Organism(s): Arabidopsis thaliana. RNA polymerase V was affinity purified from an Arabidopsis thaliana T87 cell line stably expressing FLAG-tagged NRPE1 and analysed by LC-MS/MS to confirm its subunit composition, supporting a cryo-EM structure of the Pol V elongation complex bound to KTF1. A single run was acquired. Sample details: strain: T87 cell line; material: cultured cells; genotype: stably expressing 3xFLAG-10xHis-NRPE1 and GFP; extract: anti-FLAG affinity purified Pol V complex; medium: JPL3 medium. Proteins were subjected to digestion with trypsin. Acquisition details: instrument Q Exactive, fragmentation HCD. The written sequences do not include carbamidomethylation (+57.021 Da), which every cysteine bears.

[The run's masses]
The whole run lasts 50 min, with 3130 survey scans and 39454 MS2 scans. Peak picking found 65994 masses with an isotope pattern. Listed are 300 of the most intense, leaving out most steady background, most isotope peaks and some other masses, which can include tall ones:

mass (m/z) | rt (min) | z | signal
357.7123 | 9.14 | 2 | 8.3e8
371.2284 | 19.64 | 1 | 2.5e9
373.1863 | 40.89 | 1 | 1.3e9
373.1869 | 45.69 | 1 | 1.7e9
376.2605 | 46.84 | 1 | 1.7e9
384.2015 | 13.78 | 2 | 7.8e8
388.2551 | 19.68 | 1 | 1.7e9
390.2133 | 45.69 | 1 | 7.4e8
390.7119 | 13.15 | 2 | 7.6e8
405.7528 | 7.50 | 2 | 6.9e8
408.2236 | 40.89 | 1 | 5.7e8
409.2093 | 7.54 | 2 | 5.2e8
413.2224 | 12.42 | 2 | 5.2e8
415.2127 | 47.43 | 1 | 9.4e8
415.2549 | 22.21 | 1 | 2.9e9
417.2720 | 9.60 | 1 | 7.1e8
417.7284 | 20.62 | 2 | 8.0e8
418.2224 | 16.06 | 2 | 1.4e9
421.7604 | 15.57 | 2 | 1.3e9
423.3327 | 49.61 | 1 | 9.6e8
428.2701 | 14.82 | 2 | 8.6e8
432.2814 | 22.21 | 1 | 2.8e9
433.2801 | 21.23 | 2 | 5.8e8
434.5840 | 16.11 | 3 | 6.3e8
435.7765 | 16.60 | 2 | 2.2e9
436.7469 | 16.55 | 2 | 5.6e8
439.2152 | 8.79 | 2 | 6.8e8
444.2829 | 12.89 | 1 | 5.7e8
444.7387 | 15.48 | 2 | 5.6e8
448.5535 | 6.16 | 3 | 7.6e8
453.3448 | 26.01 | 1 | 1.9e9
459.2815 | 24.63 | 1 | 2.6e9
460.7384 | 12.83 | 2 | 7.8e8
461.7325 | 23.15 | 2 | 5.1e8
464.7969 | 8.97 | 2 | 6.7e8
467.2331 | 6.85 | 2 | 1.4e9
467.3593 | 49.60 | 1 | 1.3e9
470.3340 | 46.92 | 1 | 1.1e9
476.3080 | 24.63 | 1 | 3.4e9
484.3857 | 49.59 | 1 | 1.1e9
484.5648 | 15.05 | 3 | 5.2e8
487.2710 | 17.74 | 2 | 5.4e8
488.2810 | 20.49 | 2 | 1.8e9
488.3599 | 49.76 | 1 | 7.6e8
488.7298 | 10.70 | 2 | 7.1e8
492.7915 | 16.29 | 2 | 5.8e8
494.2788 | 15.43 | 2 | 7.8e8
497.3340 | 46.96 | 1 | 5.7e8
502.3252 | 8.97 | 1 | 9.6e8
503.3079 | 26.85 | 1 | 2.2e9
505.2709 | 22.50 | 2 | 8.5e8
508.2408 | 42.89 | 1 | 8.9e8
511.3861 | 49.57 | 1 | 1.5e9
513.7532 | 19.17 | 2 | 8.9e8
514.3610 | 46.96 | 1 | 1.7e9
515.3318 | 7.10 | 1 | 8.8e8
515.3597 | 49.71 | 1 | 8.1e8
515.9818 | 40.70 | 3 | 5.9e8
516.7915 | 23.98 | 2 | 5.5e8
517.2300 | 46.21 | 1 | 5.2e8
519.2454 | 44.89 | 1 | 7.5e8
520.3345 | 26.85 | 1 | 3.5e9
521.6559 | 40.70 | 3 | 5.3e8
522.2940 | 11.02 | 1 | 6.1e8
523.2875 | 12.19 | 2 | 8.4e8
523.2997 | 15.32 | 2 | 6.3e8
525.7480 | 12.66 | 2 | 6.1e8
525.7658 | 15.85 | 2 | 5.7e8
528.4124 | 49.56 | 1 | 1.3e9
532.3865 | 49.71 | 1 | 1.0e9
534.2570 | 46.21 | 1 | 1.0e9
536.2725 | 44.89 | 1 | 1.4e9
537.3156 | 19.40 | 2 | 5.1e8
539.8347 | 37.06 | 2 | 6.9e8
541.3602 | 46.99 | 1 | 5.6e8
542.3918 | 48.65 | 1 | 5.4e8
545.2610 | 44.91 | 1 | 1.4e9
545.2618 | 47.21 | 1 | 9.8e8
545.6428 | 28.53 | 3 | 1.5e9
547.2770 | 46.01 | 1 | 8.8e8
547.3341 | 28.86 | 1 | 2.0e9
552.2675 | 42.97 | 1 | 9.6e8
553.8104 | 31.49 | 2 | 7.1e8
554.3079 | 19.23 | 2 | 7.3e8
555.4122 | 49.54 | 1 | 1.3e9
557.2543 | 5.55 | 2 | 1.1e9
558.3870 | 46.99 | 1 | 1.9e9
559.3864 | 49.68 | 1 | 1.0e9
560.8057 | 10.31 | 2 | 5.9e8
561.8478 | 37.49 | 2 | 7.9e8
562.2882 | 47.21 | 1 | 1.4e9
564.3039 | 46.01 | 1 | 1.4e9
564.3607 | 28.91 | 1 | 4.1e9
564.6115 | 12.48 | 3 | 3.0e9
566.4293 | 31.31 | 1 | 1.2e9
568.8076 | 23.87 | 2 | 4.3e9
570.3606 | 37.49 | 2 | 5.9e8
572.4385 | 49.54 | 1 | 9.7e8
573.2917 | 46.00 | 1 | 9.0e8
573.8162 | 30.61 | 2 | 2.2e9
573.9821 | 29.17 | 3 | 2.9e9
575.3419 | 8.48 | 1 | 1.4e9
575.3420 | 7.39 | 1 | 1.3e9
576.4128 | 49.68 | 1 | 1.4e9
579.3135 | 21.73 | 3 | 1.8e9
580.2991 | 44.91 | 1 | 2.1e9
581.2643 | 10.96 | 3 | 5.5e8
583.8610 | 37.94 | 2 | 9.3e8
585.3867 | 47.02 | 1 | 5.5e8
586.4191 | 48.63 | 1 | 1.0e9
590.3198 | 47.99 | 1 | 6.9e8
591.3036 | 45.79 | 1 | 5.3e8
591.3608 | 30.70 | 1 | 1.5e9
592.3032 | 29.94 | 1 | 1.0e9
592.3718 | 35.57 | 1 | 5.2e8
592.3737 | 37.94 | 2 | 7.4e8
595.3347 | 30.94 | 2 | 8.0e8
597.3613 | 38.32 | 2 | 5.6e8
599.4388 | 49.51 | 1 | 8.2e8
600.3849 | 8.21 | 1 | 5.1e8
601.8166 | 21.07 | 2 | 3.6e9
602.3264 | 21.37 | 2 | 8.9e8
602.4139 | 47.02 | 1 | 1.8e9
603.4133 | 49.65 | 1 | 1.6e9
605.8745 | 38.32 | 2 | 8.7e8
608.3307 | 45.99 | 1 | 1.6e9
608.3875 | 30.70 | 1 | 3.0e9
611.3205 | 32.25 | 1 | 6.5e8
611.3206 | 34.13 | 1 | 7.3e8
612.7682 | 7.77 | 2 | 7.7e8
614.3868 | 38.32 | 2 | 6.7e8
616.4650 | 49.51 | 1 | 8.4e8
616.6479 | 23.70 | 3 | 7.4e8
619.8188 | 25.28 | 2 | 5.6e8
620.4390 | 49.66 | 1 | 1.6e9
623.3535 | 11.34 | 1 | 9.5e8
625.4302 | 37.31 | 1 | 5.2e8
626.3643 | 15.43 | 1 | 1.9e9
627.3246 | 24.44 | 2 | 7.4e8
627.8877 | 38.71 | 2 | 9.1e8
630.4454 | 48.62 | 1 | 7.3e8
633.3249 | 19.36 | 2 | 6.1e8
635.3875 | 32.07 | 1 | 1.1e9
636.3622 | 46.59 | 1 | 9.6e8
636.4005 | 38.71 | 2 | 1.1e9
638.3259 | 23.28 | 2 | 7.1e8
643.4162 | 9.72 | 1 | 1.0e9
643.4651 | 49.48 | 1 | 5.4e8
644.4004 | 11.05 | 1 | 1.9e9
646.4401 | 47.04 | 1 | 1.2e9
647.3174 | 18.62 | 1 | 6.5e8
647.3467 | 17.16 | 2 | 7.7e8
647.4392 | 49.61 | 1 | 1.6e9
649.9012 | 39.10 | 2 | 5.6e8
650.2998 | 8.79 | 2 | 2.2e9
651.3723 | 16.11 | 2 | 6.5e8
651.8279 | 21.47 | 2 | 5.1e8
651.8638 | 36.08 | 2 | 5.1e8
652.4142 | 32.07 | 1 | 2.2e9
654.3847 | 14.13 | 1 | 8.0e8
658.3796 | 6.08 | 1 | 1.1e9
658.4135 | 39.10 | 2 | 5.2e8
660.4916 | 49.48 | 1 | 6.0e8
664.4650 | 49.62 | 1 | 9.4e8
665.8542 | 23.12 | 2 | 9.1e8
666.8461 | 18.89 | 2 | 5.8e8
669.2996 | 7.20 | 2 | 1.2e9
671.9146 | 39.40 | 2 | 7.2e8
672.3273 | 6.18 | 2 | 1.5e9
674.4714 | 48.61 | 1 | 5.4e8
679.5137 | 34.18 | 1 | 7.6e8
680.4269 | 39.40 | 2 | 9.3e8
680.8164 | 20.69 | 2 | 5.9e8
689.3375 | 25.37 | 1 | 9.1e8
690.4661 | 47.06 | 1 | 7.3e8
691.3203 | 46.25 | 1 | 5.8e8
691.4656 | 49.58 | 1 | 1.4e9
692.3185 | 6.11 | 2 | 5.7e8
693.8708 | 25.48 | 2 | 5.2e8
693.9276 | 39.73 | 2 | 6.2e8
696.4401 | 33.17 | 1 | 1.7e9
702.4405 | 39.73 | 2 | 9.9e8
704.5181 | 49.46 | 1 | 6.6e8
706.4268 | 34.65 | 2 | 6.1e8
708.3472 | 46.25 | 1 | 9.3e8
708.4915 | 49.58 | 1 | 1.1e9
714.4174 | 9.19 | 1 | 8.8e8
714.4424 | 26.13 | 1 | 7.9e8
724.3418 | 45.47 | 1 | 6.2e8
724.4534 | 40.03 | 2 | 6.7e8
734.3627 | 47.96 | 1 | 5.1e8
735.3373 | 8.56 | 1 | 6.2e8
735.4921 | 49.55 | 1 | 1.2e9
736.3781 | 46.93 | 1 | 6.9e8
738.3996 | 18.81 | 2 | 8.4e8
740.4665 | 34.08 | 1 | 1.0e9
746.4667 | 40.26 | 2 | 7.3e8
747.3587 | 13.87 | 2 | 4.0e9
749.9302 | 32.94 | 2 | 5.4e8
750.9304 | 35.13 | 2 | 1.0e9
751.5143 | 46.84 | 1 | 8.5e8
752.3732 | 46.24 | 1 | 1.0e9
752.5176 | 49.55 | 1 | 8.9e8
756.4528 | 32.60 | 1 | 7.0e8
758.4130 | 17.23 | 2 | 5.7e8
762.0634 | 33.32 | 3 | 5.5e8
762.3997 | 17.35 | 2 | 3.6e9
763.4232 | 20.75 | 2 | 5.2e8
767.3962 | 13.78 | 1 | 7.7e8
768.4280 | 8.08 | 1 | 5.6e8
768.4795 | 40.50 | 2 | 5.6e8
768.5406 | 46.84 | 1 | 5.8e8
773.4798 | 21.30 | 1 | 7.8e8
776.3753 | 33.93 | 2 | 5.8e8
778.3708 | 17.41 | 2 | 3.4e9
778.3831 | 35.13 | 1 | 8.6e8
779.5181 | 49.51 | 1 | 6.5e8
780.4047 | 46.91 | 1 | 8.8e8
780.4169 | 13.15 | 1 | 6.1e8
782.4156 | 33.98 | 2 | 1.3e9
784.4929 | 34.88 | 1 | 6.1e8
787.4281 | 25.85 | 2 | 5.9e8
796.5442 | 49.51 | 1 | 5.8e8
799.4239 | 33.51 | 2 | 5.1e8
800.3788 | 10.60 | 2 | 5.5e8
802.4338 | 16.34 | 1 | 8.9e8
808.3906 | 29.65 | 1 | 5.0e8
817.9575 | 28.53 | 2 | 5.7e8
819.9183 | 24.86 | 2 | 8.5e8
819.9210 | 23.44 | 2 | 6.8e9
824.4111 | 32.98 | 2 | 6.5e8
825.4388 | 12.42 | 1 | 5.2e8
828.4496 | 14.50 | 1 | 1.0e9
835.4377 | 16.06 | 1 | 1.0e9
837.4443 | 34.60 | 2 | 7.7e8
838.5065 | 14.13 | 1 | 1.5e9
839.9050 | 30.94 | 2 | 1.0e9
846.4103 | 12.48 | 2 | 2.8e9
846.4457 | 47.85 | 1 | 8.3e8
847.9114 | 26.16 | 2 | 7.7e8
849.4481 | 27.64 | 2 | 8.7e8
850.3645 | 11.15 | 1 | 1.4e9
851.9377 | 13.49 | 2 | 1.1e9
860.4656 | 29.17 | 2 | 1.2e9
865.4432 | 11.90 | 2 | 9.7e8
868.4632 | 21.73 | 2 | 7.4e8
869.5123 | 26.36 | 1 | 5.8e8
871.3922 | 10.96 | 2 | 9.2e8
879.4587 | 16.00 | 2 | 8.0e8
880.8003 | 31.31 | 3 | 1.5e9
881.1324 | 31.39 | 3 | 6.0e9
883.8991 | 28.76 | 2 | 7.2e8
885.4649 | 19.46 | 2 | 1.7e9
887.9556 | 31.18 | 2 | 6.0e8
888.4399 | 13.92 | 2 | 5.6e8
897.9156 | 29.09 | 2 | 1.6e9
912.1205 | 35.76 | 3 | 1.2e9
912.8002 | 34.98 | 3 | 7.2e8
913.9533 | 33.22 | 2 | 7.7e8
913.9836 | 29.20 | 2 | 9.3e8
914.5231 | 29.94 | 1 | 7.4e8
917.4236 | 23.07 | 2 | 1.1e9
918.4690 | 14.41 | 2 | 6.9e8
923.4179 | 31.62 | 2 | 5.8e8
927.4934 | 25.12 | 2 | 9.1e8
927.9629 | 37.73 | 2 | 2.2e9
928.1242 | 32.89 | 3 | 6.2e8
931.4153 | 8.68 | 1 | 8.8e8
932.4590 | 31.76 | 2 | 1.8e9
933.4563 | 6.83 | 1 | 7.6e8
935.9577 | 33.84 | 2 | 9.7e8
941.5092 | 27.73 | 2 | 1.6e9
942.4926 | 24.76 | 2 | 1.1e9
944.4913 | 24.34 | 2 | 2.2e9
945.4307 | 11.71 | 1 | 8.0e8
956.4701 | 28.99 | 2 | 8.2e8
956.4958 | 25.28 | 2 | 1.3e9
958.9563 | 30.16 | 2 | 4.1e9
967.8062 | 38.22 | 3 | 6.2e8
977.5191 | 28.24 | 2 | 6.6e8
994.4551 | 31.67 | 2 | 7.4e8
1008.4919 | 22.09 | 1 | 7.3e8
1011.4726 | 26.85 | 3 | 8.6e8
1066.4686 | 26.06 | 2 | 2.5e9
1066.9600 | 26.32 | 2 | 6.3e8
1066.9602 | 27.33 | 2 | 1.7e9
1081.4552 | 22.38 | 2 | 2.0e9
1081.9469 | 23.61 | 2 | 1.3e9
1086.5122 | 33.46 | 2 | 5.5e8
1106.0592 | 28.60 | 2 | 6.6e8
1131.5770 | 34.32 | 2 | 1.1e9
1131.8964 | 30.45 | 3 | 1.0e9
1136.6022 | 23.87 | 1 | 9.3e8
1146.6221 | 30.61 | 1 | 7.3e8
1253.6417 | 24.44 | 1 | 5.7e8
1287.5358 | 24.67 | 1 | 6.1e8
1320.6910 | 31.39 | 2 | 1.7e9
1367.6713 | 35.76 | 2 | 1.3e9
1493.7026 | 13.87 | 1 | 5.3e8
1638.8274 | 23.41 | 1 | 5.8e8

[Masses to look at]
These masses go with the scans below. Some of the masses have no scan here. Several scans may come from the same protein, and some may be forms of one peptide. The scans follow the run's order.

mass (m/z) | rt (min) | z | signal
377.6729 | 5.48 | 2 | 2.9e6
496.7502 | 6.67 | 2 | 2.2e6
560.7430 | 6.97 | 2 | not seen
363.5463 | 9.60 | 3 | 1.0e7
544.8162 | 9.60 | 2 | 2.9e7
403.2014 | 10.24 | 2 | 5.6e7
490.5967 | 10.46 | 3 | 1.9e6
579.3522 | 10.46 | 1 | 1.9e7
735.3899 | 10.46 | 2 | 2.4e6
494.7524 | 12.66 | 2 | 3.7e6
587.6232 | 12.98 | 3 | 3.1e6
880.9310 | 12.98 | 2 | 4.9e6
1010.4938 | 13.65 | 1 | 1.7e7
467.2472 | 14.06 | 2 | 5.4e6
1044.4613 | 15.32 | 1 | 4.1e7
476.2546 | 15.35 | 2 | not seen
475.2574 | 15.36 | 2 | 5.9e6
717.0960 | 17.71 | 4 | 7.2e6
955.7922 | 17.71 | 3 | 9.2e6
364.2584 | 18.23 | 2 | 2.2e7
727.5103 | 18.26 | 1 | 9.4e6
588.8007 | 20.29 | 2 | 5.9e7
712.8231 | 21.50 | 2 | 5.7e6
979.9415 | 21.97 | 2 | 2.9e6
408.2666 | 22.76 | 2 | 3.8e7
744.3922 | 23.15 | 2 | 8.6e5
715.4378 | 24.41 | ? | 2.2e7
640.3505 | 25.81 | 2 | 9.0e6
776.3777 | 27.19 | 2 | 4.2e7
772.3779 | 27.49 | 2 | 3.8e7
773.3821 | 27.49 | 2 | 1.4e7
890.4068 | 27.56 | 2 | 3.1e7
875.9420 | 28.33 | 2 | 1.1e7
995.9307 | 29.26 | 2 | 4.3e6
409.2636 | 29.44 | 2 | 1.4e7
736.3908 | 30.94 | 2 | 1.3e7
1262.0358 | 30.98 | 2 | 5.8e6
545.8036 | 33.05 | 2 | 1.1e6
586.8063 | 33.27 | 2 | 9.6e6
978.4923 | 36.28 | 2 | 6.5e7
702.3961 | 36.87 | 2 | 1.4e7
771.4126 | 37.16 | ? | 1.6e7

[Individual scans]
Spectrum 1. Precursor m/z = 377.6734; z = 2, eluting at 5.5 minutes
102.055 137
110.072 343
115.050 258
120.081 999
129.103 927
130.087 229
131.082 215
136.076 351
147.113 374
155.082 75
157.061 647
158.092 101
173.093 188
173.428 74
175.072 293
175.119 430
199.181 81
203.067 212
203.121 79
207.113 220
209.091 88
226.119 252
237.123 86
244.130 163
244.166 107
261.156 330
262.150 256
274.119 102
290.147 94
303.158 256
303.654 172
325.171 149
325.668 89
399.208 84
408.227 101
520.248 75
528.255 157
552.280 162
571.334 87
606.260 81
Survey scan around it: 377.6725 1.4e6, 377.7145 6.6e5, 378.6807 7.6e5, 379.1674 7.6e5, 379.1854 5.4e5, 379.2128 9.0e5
Peak assignments: imm. F (120.081) | y_1-H2O (129.103) | y_1-NH3 (130.087) | y_1 (147.113) | a_2 (175.072) | b_2 (203.067) | y_2-NH3 (244.130) | y_2 (261.156) | y_5 (552.280)
Suggested sequence: SDGFSNK
Probability correct: 85%
Close rivals: another sequence or form [15%]

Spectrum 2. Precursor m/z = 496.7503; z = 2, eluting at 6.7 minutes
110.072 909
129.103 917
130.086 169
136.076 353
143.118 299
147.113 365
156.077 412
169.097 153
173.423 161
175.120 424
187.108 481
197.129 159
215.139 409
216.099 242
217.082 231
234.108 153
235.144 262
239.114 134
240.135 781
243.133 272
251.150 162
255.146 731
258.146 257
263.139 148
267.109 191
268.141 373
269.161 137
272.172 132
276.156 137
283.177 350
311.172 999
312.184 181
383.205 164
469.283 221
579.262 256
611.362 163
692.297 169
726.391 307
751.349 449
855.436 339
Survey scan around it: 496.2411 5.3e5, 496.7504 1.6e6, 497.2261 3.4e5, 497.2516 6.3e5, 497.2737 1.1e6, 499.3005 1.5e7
Peak assignments: imm. H (110.072) | y_1 (175.120) | a_2 (239.114) | b_2 (267.109) | y_5 (611.362) | y_6 (726.391) | y_7 (855.436)
Suggested sequence: HEDSLVHR
Probability correct: 98%

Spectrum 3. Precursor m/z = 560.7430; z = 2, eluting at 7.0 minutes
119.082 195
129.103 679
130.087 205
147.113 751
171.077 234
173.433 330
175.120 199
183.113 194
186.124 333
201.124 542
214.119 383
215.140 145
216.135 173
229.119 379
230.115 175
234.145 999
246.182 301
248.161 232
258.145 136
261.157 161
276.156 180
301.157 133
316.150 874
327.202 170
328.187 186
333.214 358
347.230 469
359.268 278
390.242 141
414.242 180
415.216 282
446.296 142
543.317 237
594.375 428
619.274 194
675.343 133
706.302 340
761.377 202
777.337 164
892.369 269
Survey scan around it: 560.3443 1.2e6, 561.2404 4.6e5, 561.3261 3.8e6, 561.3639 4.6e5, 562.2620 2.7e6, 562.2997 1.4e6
Peak assignments: y_1 (175.120) | a_2 (201.124) | b_2 (229.119) | a_3 (316.150) | y_5 (619.274) | y_6 (706.302) | y_7 (777.337) | y_8 (892.369)
Suggested sequence: EVDASGEEER
Probability correct: 99%

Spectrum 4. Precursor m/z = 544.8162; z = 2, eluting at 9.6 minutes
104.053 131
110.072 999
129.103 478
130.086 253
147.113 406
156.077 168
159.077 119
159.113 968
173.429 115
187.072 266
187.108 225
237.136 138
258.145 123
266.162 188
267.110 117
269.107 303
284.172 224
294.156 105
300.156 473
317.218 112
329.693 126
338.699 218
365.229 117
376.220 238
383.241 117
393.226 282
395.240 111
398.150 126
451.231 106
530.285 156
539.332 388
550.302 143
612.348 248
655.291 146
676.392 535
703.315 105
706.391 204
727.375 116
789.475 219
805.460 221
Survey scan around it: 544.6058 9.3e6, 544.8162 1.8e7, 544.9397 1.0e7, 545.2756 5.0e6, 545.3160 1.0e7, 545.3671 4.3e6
Peak assignments: imm. H (110.072) | y_1-H2O (129.103) | y_1-NH3 (130.086) | y_1 (147.113) | a_2 (159.077) | b_2 (187.072) | internal VH (237.136) | y_2-H2O (266.162) | y_2 (284.172) | internal HGV (294.156) | b_3 (300.156) | y_6(2+) (338.699) | y_3-H2O (365.229) | y_3 (383.241) | internal HGVV (393.226) | y_7(2+) (395.240) | y_5 (539.332) | b_5 (550.302) | y_6 (676.392) | b_7 (706.391) | y_7 (789.475) | b_8 (805.460)
Suggested sequence: GEIIHGVVHK
Probability correct: 99%

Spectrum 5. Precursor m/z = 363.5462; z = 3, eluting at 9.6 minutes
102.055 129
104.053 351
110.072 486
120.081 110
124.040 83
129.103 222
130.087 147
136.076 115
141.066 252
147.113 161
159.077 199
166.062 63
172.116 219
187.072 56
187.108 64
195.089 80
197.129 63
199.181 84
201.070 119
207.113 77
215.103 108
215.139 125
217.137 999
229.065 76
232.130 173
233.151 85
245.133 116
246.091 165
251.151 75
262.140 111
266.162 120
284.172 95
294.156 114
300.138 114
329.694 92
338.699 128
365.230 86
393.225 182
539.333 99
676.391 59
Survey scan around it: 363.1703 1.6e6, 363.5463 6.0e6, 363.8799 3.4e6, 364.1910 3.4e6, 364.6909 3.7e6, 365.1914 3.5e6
The same neutral mass as scan 4, in a different charge state and at about the same time. The peaks in common include that scan's b_2, y_1, y_2, y_5, y_6 and y_6(2+).
Peak assignments: imm. E (102.055) | imm. H (110.072) | y_1-H2O (129.103) | y_1-NH3 (130.087) | y_1 (147.113) | a_2 (159.077) | b_2 (187.072) | y_2-H2O (266.162) | y_2 (284.172) | internal HGV (294.156) | y_6(2+) (338.699) | y_3-H2O (365.230) | internal HGVV (393.225) | y_5 (539.333) | y_6 (676.391)
Suggested sequence: GEIIHGVVHK
Probability correct: 99%

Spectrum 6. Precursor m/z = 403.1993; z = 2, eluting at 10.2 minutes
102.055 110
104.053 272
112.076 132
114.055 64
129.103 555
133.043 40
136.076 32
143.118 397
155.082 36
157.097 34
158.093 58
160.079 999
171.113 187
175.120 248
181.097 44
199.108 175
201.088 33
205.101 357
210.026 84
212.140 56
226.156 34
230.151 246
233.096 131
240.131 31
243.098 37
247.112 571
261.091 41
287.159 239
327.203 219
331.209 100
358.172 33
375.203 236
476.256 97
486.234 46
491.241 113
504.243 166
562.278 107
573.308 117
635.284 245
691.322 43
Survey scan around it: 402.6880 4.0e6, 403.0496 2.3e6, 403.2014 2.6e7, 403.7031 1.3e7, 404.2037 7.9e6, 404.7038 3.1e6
Peak assignments: -
Suggested sequence: not identified

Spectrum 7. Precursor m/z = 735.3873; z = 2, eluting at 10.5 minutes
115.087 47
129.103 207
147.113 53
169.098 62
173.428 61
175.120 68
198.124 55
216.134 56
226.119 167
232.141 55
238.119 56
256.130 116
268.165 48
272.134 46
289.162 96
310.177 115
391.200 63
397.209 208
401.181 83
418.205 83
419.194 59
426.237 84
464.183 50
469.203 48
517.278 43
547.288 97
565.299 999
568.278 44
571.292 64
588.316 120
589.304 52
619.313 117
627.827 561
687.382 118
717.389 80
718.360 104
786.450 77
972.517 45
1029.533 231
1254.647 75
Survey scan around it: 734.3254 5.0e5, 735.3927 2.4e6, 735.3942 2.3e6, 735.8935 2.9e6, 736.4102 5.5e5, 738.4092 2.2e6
Peak assignments: y_1 (175.120) | b_2-H2O (198.124) | b_2 (216.134) | y_2 (232.141) | y_4-NH3 (401.181) | y_4 (418.205) | internal PQGGE (469.203) | y_5 (517.278) | internal PQGGEV (568.278) | y_6-NH3 (571.292) | y_6 (588.316) | y_13-NH3(2+) (619.313) | y_13(2+) (627.827) | y_7 (687.382) | y_8 (786.450) | y_10 (972.517) | y_11 (1029.533) | y_13 (1254.647)
Suggested sequence: SKPQGGEVVAVGEGR
Probability correct: 90%

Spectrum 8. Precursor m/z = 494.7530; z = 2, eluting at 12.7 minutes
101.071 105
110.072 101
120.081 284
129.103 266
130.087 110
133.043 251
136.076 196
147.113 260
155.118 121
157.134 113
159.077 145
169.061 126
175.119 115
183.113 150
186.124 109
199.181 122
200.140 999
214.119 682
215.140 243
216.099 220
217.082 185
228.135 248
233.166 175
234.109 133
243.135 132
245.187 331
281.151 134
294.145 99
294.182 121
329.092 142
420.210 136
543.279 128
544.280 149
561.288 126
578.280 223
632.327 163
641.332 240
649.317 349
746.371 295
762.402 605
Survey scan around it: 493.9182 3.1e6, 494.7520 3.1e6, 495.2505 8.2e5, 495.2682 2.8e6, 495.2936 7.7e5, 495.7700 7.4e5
Peak assignments: y_1 (175.119) | a_2 (215.140) | b_2 (243.135) | y_6 (746.371)
Suggested sequence: LEALEEER
Probability correct: 90%

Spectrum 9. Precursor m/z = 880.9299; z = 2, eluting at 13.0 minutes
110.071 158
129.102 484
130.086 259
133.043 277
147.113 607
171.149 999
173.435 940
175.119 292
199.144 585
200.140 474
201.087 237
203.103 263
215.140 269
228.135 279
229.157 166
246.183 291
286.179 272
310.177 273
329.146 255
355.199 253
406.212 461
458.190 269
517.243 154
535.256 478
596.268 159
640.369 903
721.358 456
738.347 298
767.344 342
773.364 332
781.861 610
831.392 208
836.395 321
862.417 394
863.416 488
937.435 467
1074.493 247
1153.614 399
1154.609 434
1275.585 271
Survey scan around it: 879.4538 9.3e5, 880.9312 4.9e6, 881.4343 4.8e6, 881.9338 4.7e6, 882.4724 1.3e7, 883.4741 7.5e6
Peak assignments: imm. H (110.071) | y_1-H2O (129.102) | y_1-NH3 (130.086) | imm. C(cam) (133.043) | y_1 (147.113) | a_2 (171.149) | b_2 (199.144) | internal LN-CO (200.140) | internal LN (228.135) | y_2-NH3 (229.157) | y_2 (246.183) | b_3 (286.179) | b_4-H2O (355.199) | y_3 (406.212) | y_4-H2O (517.243) | y_4 (535.256) | y_6 (721.358) | y_13(2+) (738.347) | y_14(2+) (781.861) | y_15(2+) (831.392) | y_7 (836.395) | y_8 (937.435) | y_9 (1074.493) | y_11 (1275.585)
Suggested sequence: VVSSLNSHTDSVECVK
Probability correct: 99%

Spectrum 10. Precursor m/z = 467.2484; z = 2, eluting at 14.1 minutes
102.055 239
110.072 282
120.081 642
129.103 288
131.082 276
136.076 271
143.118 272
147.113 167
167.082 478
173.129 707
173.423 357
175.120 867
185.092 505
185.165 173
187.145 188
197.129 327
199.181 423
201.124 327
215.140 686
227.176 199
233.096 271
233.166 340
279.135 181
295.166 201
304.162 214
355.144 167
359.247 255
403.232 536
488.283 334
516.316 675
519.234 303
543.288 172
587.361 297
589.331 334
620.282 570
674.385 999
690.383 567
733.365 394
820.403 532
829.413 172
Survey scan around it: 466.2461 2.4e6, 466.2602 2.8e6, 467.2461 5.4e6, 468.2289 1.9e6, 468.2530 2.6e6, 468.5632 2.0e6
Peak assignments: a_2 (173.129) | y_1 (175.120) | b_2 (201.124) | y_4 (519.234) | y_5 (620.282) | y_6 (733.365) | y_7 (820.403)
Suggested sequence: LSLTCPSR
Probability correct: 85%
Close rivals: another sequence or form [15%]

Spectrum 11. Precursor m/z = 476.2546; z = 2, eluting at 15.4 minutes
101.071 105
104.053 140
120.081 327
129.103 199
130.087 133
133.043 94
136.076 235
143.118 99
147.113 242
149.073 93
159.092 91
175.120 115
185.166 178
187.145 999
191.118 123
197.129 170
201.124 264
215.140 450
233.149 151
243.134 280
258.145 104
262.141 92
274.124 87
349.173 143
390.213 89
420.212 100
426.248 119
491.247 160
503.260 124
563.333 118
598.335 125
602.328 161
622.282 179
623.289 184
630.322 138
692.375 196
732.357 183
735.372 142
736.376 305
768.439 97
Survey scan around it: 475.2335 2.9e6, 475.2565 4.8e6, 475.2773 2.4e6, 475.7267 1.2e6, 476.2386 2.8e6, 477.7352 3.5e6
Peak assignments: imm. M (104.053) | y_1-H2O (129.103) | y_1-NH3 (130.087) | y_1 (147.113) | a_2 (187.145) | b_2-H2O (197.129) | b_2 (215.140) | y_2 (262.141) | internal MAA (274.124) | y_3 (349.173) | y_4 (420.212) | y_5 (491.247) | y_6 (622.282) | y_6 iso1 (623.289) | y_7 (735.372) | y_7 iso1 (736.376)
Suggested sequence: TLLMAASDK via the M+2 peak
Probability correct: 90%

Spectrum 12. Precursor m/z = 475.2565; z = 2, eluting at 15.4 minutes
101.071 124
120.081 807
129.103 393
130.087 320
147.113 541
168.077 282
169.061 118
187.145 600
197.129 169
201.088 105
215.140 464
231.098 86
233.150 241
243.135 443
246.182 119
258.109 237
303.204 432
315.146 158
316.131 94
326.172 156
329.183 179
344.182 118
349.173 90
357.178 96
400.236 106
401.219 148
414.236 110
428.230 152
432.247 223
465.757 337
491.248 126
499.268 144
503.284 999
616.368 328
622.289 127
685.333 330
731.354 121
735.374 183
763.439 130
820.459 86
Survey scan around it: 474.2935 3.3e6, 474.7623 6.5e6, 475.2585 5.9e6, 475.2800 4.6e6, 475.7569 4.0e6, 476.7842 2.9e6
Peak assignments: y_1-H2O (129.103) | y_1-NH3 (130.087) | y_1 (147.113) | a_2 (187.145) | b_2-H2O (197.129) | b_2 (215.140) | y_3 (349.173) | y_5 (491.248) | y_6 (622.289) | y_7 (735.374)
Suggested sequence: TLLMAASDK
Probability correct: 99%

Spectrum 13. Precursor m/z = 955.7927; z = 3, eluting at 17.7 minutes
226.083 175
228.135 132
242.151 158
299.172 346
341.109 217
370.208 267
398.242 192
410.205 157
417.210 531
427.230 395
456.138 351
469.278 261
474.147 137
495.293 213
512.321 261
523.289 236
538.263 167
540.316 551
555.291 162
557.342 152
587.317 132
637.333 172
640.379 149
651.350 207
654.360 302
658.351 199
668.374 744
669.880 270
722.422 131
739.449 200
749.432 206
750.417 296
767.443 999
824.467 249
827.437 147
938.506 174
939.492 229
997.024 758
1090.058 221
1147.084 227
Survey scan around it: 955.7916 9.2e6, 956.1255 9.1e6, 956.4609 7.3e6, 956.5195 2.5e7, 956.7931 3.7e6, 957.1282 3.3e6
Peak assignments: b_2-H2O (226.083) | b_3-H2O (341.109) | b_4-H2O (456.138) | b_4 (474.147) | y_11(2+) (669.880) | y_14(2+) (827.437) | y_16-H2O(2+) (939.492) | y_17(2+) (997.024) | y_19(2+) (1090.058) | y_20(2+) (1147.084)
Suggested sequence: ENDDVNGEPIEAEDKVETEPVQRPR
Probability correct: 90%

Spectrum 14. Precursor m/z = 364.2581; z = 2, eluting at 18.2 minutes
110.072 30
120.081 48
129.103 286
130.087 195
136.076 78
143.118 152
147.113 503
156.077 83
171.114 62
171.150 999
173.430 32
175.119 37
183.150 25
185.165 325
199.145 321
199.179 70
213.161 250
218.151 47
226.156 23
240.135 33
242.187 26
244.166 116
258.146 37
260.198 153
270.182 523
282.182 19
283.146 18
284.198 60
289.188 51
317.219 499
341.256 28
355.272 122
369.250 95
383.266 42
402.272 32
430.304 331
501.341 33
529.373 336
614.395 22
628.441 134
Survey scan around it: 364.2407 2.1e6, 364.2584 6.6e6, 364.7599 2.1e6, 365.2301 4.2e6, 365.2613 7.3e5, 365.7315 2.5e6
Peak assignments: y_1-H2O (129.103) | y_1-NH3 (130.087) | internal IG-CO (143.118) | y_1 (147.113) | internal IG (171.114) | a_2 (171.150) | internal VI-CO (185.165) | b_2 (199.145) | internal VI (213.161) | y_2-H2O (242.187) | y_2 (260.198) | internal VIG (270.182) | internal IGI (284.198) | y_3 (317.219) | internal VVIG (369.250) | internal VIGI (383.266) | y_4 (430.304) | y_5 (529.373) | y_6 (628.441)
Suggested sequence: VVVIGIK
Probability correct: 98%

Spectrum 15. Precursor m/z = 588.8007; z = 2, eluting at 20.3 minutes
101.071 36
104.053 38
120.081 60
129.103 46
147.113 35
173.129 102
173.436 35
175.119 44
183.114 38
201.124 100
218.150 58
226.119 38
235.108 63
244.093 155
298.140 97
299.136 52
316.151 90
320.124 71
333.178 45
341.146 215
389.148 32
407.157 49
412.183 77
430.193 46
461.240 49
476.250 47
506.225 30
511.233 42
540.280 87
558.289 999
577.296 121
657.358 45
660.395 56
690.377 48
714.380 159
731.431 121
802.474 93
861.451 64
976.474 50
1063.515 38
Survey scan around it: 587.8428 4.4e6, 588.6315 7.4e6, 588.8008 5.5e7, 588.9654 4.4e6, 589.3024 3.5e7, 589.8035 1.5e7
Peak assignments: imm. F (120.081) | y_1-H2O (129.103) | y_1 (147.113) | a_2 (173.129) | b_2-H2O (183.114) | b_2 (201.124) | y_2 (218.150) | internal PGA (226.119) | internal GAD (244.093) | b_3-H2O (298.140) | b_3 (316.151) | internal DFG (320.124) | y_3 (333.178) | internal PGAD (341.146) | internal SDFG (407.157) | internal PGADA (412.183) | y_5 (461.240) | y_6-H2O (540.280) | y_6 (558.289) | y_7 (657.358) | y_8 (714.380) | y_9 (861.451) | y_10 (976.474) | y_11 (1063.515)
Suggested sequence: LSDFGVPGADAK
Probability correct: 99%

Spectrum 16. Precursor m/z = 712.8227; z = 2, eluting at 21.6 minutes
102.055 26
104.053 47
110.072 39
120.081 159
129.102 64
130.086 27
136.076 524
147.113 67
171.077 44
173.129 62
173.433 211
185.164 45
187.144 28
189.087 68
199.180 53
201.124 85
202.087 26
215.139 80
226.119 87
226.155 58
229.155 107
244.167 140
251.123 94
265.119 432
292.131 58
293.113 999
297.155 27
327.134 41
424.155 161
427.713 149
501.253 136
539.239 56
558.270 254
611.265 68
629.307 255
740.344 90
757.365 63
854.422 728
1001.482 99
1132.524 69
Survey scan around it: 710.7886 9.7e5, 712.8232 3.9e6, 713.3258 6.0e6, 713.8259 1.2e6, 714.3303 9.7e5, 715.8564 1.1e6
Peak assignments: imm. E (102.055) | imm. M (104.053) | imm. F (120.081) | y_1-H2O (129.102) | y_1-NH3 (130.086) | imm. Y (136.076) | y_1 (147.113) | internal PQ (226.119) | y_2-H2O (226.155) | y_2 (244.167) | a_2 (265.119) | b_2 (293.113) | internal PQA (297.155) | b_3 (424.155) | y_8(2+) (427.713) | y_4 (501.253) | y_5 (558.270) | y_6 (629.307) | y_7-NH3 (740.344) | y_7 (757.365) | y_8 (854.422) | y_9 (1001.482) | y_10 (1132.524)
Suggested sequence: YEMFPQAGPCPK
Probability correct: 99%

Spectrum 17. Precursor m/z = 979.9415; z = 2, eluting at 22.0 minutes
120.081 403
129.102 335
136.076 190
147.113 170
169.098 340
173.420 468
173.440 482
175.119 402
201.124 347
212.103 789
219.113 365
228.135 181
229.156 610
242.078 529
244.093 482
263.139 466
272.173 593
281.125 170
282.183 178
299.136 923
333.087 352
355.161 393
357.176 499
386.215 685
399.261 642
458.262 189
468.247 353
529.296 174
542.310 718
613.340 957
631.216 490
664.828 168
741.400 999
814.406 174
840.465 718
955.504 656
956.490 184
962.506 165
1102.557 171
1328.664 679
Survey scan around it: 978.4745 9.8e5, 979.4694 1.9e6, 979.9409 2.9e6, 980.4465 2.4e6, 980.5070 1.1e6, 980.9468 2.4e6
Peak assignments: imm. F (120.081) | y_1 (175.119) | internal PN (212.103) | internal VQ (228.135) | y_2 (272.173) | internal PNS-H2O (281.125) | internal PNS (299.136) | b_3 (333.087) | y_3 (386.215) | y_5 (542.310) | y_6 (613.340) | b_6 (631.216) | y_12(2+) (664.828) | y_7 (741.400) | y_8 (840.465) | y_9 (955.504) | y_10 (1102.557) | y_12 (1328.664)
Suggested sequence: GCDPNSPEFDVQAGVNPR
Probability correct: 99%

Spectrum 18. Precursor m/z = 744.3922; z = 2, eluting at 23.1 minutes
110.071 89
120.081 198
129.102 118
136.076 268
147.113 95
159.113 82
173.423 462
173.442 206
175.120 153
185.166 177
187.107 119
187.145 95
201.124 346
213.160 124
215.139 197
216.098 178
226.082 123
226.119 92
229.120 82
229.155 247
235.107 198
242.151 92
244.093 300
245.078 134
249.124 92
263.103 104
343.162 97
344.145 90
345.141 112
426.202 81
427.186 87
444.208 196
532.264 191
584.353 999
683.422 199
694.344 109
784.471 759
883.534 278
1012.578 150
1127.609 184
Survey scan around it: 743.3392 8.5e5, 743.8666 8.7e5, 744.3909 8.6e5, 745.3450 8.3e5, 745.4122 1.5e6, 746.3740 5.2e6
Peak assignments: y_1 (175.120) | internal PGA (226.119) | internal GAL (242.151) | b_3-H2O (244.093) | b_4-H2O (343.162) | internal VDE (344.145) | y_6 (584.353) | y_7 (683.422) | y_8 (784.471) | y_9 (883.534) | y_10 (1012.578) | y_11 (1127.609)
Suggested sequence: SSSVDEVTVPGALAR
Probability correct: 99%

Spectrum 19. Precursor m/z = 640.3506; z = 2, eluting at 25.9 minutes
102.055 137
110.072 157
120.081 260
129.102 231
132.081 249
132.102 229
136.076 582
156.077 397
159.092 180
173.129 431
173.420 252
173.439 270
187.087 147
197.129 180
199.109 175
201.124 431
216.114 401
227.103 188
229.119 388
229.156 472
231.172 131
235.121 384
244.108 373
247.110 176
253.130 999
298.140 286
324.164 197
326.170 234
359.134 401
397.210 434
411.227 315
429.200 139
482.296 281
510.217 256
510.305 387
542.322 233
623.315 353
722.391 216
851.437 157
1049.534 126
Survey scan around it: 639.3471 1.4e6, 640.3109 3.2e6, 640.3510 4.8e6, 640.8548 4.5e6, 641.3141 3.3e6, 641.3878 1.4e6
Peak assignments: imm. E (102.055) | imm. H (110.072) | y_1 (132.102) | a_2 (201.124) | b_2 (229.119) | y_2 (231.172) | b_4 (429.200) | b_8 (851.437) | b_10 (1049.534)
Suggested sequence: IDEAIAHTPTVI
Probability correct: 80%
Close rivals: another sequence or form [20%]

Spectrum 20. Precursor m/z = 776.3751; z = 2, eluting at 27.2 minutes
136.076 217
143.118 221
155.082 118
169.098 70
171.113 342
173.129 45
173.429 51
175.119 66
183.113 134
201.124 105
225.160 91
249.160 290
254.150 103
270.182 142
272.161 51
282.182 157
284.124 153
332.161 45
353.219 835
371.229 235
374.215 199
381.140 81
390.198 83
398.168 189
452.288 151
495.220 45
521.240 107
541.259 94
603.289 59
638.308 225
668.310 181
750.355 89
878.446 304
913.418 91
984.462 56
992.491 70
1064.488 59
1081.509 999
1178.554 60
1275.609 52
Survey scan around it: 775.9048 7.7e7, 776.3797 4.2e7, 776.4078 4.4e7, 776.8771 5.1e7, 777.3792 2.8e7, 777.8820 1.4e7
Peak assignments: imm. Y (136.076) | a_2 (249.160) | internal PGE (284.124) | y_3 (390.198) | internal PGEN (398.168) | internal PGENP (495.220) | y_4 (521.240) | y_11(2+) (638.308) | y_5 (668.310) | y_7 (878.446) | y_8 (992.491) | y_10 (1178.554) | y_11 (1275.609)
Suggested sequence: YIPGENPIFMNEK
Probability correct: 90%

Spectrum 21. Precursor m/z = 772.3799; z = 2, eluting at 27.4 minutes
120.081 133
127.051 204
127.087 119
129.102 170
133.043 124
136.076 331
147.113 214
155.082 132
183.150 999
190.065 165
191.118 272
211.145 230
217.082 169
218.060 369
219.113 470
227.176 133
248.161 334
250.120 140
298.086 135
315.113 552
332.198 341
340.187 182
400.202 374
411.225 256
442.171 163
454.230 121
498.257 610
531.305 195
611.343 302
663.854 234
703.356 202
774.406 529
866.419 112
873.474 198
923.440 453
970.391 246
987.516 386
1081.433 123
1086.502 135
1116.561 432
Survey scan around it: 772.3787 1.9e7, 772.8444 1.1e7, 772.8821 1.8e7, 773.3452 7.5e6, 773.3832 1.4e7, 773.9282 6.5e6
Peak assignments: internal GP-CO (127.087) | y_1-H2O (129.102) | a_1 (133.043) | imm. Y (136.076) | y_1 (147.113) | internal GP (155.082) | internal PI-CO (183.150) | a_2 (190.065) | internal PI (211.145) | b_2 (218.060) | y_2 (248.161) | b_3 (315.113) | internal PIE (340.187) | y_3 (411.225) | internal PIEN (454.230) | y_4 (498.257) | y_5 (611.343) | y_11(2+) (663.854) | y_6 (774.406) | y_7 (873.474) | y_8 (987.516) | y_9 (1116.561)
Suggested sequence: CGPIENVYLSYTK
Probability correct: 99%

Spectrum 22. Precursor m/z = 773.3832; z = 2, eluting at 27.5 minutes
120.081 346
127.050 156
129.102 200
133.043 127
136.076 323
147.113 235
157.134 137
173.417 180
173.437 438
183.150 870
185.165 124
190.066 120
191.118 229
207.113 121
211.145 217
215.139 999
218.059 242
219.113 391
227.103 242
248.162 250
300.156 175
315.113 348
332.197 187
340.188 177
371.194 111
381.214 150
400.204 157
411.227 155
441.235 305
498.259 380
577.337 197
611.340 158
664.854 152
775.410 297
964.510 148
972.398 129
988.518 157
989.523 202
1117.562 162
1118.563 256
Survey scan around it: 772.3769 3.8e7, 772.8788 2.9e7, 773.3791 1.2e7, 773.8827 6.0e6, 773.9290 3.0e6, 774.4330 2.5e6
Peak assignments: y_1-H2O (129.102) | a_1 (133.043) | imm. Y (136.076) | y_1 (147.113) | a_2 (190.066) | b_2 (218.059) | y_2 (248.162) | b_3 (315.113) | internal PIE (340.188) | y_3 (411.227) | y_4 (498.259) | y_5 (611.340)
Suggested sequence: CGPIENVYLSYTK via the M+2 peak
Probability correct: 95%
Close rivals: CGPIEN[Deamidated]VYLSYTK via the M+1 peak [5%]
The extra dalton could be deamidation or an isotope peak.

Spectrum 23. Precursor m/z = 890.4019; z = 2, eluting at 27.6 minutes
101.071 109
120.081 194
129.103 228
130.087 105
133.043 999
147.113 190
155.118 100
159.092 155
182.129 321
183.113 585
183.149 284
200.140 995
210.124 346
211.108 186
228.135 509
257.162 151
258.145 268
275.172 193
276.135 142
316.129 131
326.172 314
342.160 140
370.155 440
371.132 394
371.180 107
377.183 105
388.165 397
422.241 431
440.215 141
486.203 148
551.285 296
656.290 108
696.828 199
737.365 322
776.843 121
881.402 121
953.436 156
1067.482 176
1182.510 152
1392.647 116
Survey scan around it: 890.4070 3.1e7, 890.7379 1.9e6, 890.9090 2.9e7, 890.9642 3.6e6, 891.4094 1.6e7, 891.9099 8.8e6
Peak assignments: a_1 (101.071) | imm. F (120.081) | y_1-H2O (129.103) | y_1-NH3 (130.087) | imm. C(cam) (133.043) | y_1 (147.113) | imm. W (159.092) | a_2 (200.140) | b_2-H2O (210.124) | b_2-NH3 (211.108) | b_2 (228.135) | y_2-H2O (257.162) | y_2-NH3 (258.145) | y_2 (275.172) | internal FQ (276.135) | internal EW (316.129) | internal PLD (326.172) | b_3-H2O (370.155) | b_3 (388.165) | y_3 (422.241) | internal PLDN (440.215) | internal CPLD (486.203) | y_4 (551.285) | internal PLDNSE (656.290) | y_11(2+) (696.828) | y_5 (737.365) | y_12(2+) (776.843) | p-H2O(2+) (881.402) | y_7 (953.436) | y_8 (1067.482) | y_9 (1182.510) | y_11 (1392.647)
Suggested sequence: QVCPLDNSEWEFQK
Probability correct: 90%

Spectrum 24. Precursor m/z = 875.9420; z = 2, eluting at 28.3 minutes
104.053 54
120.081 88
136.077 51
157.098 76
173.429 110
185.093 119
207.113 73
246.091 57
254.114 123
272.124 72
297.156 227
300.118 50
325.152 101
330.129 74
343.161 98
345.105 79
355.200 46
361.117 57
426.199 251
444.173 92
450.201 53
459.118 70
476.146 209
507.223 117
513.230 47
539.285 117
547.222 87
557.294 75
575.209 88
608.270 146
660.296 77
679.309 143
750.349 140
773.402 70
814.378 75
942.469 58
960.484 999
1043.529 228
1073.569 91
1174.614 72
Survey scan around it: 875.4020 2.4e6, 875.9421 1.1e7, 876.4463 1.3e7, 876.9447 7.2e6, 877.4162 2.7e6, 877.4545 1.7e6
Peak assignments: imm. M (104.053) | imm. F (120.081) | internal SP-CO (157.098) | internal SP (185.093) | a_2 (207.113) | internal GGM (246.091) | internal SPS-H2O (254.114) | internal SPS (272.124) | internal PSSA (343.161) | internal GGMD (361.117) | y_4 (450.201) | y_5 (507.223) | internal PSSATI (557.294) | y_6 (608.270) | b_7-H2O (660.296) | y_7 (679.309) | y_8 (750.349) | y_10-H2O (942.469) | y_10 (960.484) | y_11 (1073.569) | y_12 (1174.614)
Suggested sequence: FSPSSATIPLAATGGMDK
Probability correct: 90%

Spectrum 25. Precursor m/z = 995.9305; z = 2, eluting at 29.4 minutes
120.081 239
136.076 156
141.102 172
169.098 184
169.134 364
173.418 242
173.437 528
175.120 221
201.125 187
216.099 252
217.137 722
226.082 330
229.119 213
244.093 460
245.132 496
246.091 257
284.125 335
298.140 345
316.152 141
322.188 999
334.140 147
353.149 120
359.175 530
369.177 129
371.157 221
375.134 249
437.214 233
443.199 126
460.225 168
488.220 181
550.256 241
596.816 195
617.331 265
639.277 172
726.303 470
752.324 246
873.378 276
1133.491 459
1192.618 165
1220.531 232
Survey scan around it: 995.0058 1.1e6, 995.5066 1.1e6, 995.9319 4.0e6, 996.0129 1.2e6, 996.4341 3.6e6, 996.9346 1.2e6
Peak assignments: imm. F (120.081) | imm. Y (136.076) | internal PA-CO (141.102) | internal PA (169.098) | y_1 (175.120) | internal NE-CO (216.099) | a_2 (217.137) | internal NE-H2O (226.082) | internal NE (244.093) | b_2 (245.132) | internal MN (246.091) | internal PAD (284.125) | internal EPA (298.140) | y_2 (322.188) | b_3 (359.175) | internal PADS (371.157) | internal MNE (375.134) | y_3 (437.214) | a_4 (460.225) | b_4 (488.220) | y_5 (639.277) | y_6 (726.303) | y_13(2+) (752.324) | y_7 (873.378) | y_9 (1133.491) | y_10 (1220.531)
Suggested sequence: IMNEPADSPYFSSDDFR
Probability correct: 99%

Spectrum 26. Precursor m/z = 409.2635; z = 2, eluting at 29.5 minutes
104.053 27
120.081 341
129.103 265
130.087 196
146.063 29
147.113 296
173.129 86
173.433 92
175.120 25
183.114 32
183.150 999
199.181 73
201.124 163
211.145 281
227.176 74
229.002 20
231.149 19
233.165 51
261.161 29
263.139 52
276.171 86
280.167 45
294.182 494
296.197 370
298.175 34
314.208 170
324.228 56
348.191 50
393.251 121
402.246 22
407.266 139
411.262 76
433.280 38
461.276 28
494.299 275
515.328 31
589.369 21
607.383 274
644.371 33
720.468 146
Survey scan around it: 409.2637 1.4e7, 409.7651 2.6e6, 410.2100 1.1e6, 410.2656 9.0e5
Peak assignments: imm. F (120.081) | y_1-H2O (129.103) | y_1-NH3 (130.087) | y_1 (147.113) | internal IS-CO (173.129) | internal IS-H2O (183.114) | a_2 (183.150) | internal II-CO (199.181) | internal IS (201.124) | b_2 (211.145) | internal II (227.176) | internal LF-CO (233.165) | internal LF (261.161) | y_2-H2O (276.171) | y_2 (294.182) | internal IIS-H2O (296.197) | internal IIS (314.208) | b_3 (324.228) | internal SLF (348.191) | b_4-H2O (393.251) | y_3 (407.266) | b_4 (411.262) | internal ISLF (461.276) | y_4 (494.299) | y_5-H2O (589.369) | y_5 (607.383) | y_6 (720.468)
Suggested sequence: PIISLFK
Probability correct: 99%

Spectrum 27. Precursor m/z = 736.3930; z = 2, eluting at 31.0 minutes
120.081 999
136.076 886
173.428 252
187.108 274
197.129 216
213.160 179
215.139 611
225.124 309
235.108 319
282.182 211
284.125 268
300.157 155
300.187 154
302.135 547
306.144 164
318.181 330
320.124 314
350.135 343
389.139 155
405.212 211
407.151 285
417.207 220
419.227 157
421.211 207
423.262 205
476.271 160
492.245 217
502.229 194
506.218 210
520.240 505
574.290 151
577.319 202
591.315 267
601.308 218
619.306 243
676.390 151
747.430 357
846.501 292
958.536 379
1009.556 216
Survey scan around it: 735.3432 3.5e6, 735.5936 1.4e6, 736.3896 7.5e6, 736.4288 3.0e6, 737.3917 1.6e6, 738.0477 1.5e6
Peak assignments: imm. Y (136.076) | a_2 (215.139) | b_2-H2O (225.124) | b_3 (300.157) | y_4 (476.271) | y_5 (577.319) | y_6 (676.390) | y_7 (747.430) | y_8 (846.501) | y_9 (1009.556)
Suggested sequence: ELGYYVAVTTLDK
Probability correct: 99%

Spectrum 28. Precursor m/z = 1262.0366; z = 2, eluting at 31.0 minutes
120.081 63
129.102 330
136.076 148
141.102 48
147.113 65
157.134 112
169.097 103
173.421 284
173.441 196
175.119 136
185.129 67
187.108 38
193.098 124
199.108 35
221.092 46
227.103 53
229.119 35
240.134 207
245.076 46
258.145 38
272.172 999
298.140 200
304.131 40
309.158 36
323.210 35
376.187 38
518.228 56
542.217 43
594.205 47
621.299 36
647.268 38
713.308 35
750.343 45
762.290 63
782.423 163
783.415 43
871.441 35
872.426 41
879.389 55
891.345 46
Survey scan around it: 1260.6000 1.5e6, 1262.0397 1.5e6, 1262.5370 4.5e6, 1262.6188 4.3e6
Peak assignments: y_1-H2O (129.102) | imm. Y (136.076) | y_1 (147.113) | a_2 (193.098) | b_2 (221.092) | b_5 (594.205) | y_5 (621.299) | y_11(2+) (647.268) | y_6 (750.343) | b_7 (762.290) | y_7 (879.389) | b_8 (891.345)
Suggested sequence: GYEDEPAEPEIEEGVEEDVEMK
Probability correct: 90%

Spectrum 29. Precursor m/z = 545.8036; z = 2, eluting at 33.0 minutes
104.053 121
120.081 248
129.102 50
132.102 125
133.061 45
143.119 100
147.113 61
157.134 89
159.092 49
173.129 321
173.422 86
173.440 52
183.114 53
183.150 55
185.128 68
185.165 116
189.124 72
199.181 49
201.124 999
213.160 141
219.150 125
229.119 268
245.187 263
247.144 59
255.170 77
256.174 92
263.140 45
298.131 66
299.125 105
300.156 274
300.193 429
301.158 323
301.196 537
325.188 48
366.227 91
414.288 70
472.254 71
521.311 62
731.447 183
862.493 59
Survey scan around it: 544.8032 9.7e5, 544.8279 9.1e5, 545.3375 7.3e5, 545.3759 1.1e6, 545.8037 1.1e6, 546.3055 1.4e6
Peak assignments: imm. M (104.053) | imm. F (120.081) | y_1-H2O (129.102) | y_1 (147.113) | a_2 (201.124) | b_2 (229.119) | internal PLN (325.188) | y_6(2+) (366.227) | internal PLNF (472.254) | y_4 (521.311) | y_6 (731.447) | y_7 (862.493)
Suggested sequence: EVMPLNFLK
Probability correct: 98%

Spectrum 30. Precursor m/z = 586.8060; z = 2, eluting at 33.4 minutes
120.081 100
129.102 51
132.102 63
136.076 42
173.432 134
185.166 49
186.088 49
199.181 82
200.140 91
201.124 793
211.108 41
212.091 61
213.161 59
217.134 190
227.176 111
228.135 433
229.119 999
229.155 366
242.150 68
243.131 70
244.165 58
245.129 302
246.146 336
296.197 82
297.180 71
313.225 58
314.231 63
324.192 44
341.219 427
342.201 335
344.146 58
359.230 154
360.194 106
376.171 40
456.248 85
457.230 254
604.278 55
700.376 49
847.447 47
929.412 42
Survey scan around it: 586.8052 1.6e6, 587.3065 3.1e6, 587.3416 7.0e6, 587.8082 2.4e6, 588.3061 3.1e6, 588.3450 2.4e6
Peak assignments: imm. F (120.081) | y_1-H2O (129.102) | a_2 (201.124) | b_2-H2O (211.108) | internal PF-CO (217.134) | b_2 (229.119) | y_2 (244.165) | internal PF (245.129) | y_3-NH3 (324.192) | y_3 (341.219) | internal PFM (376.171) | y_4 (456.248) | b_5 (604.278) | y_6 (700.376) | y_7 (847.447)
Suggested sequence: DIPFMIDPPK
Probability correct: 99%

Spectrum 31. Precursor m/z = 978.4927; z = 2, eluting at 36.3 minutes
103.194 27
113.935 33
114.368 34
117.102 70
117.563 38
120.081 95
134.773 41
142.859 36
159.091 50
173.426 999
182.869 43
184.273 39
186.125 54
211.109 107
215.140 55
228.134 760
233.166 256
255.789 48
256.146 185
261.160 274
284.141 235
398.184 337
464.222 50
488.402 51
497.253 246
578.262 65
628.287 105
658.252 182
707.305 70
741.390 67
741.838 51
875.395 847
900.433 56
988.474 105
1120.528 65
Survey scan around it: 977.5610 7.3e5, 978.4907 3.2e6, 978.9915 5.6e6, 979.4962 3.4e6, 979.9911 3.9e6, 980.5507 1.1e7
Peak assignments: imm. W (159.091) | b_2-NH3 (211.109) | b_2 (228.134) | internal PWN (398.184) | y_4 (464.222) | internal PWNV (497.253) | y_5 (578.262) | internal PAENMD (658.252) | y_6 (707.305) | y_8 (875.395) | y_9 (988.474)
Suggested sequence: VQLPWNVMIPAENMDAK
Probability correct: 90%

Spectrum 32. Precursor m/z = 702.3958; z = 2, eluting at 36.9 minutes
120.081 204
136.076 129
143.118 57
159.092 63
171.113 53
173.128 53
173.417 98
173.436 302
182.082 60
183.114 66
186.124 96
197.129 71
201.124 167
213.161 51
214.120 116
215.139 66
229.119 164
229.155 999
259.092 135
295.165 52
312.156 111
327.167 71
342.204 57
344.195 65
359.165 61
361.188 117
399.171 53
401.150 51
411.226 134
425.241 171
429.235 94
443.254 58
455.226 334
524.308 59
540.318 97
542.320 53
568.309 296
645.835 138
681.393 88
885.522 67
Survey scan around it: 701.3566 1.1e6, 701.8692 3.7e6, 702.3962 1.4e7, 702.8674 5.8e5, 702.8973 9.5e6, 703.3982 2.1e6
Peak assignments: imm. Y (136.076) | y_1 (182.082) | a_2 (201.124) | b_2 (229.119) | y_2 (295.165) | b_3 (342.204) | b_4-H2O (425.241) | b_4 (443.254) | b_5-H2O (524.308) | b_5 (542.320)
Suggested sequence: IDITVPTGAQIIY
Probability correct: 99%

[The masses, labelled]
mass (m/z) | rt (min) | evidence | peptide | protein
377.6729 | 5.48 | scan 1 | SDGFSNK | Leucine-rich repeat and WD repeat-containing protein 1 (A0A7G2E253)
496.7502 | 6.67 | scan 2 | HEDSLVHR | NAA15
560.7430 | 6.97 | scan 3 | EVDASGEEER | hypothetical protein (A0A7G2E4G7)
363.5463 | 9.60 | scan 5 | GEIIHGVVHK | NRPE7
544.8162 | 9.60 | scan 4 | GEIIHGVVHK | NRPE7
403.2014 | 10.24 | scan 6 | unassigned | -
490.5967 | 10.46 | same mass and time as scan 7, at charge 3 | SKPQGGEVVAVGEGR | CPN20
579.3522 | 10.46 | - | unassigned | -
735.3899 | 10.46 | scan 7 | SKPQGGEVVAVGEGR | CPN20
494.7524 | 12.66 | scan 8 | LEALEEER | hypothetical protein (A0A7G2E4G7) (or a close relative)
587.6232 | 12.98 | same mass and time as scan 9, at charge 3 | VVSSLNSHTDSVECVK | Leucine-rich repeat and WD repeat-containing protein 1 (A0A7G2E253)
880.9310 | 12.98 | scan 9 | VVSSLNSHTDSVECVK | Leucine-rich repeat and WD repeat-containing protein 1 (A0A7G2E253)
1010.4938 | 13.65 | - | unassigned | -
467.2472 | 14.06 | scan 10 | LSLTCPSR | Elongation factor family protein (F4IPW5)
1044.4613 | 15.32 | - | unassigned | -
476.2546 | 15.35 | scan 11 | TLLMAASDK via the M+2 peak | hypothetical protein (A0A7G2E4G7)
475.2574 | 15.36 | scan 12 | TLLMAASDK | hypothetical protein (A0A7G2E4G7)
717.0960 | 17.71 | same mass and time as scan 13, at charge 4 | ENDDVNGEPIEAEDKVETEPVQRPR | NRPB6A
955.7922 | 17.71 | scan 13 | ENDDVNGEPIEAEDKVETEPVQRPR | NRPB6A
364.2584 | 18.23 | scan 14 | VVVIGIK | NRPE7
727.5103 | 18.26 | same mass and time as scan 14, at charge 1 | VVVIGIK | NRPE7
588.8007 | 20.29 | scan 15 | LSDFGVPGADAK | MDAR2
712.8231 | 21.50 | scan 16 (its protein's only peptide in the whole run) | YEMFPQAGPCPK | hypothetical protein (A0A7G2DUB1) (rests on one peptide)
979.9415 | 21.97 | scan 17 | GCDPNSPEFDVQAGVNPR | NOT11
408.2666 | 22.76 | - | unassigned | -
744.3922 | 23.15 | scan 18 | SSSVDEVTVPGALAR | MAP65-1
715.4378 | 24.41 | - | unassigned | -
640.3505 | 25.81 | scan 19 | IDEAIAHTPTVI (uncertain) | NAA15, if the peptide is right
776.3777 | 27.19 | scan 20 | YIPGENPIFMNEK | NRPE7
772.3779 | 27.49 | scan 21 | CGPIENVYLSYTK | NRPE7
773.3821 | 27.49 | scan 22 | CGPIENVYLSYTK via the M+2 peak | NRPE7
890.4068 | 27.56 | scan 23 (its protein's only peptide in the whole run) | QVCPLDNSEWEFQK | RBX1A (rests on one peptide)
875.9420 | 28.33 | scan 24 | FSPSSATIPLAATGGMDK | Leucine-rich repeat and WD repeat-containing protein 1 (A0A7G2E253)
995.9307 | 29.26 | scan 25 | IMNEPADSPYFSSDDFR | hypothetical protein (A0A7G2E4G7)
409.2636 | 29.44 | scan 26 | PIISLFK | MDAR2
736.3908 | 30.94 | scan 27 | ELGYYVAVTTLDK | NRPE7
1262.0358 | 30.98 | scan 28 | GYEDEPAEPEIEEGVEEDVEMK | NRPB6A
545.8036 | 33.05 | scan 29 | EVMPLNFLK | hypothetical protein (A0A7G2E4G7)
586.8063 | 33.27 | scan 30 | DIPFMIDPPK | hypothetical protein (A0A7G2E4G7)
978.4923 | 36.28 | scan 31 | VQLPWNVMIPAENMDAK | NRPE7
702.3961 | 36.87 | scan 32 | IDITVPTGAQIIY | CPN20
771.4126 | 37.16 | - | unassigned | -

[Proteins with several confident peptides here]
- Scans 1, 9 and 24: 3 peptides of Leucine-rich repeat and WD repeat-containing protein 1 (AT9943_LOCUS5251, A0A7G2E253). These scans cover residues 299-305 and 859-892 of its 990 residues.
- Scans 3, 8, 11, 12, 25, 29 and 30: 6 peptides of hypothetical protein (AT9943_LOCUS5020, A0A7G2E4G7). These scans cover residues 179-188, 287-294, 461-470, 658-666 and 697-722 of its 906 residues. 1 of the peptides could also come from a close relative.
- Scans 4, 5, 14, 20, 21, 22, 27 and 31: 6 peptides of DNA-directed RNA polymerase V subunit 7 (NRPE7, A6QRA1). These scans cover residues 5-21, 45-57, 86-95, 105-117, 123-135 and 147-153 of its 178 residues.
- Scans 7 and 32: 2 peptides of 20 kDa chaperonin, chloroplastic (CPN20, O65282). These scans cover residues 92-106 and 113-125 of its 253 residues.
- Scans 13 and 28: 2 peptides of DNA-directed RNA polymerases II, IV and V subunit 6A (NRPB6A, Q9FJ98). These scans cover residues 13-59 of its 144 residues.
- Scans 15 and 26: 2 peptides of Monodehydroascorbate reductase 2 (MDAR2, Q93WJ8). These scans cover residues 130-141 and 264-270 of its 435 residues.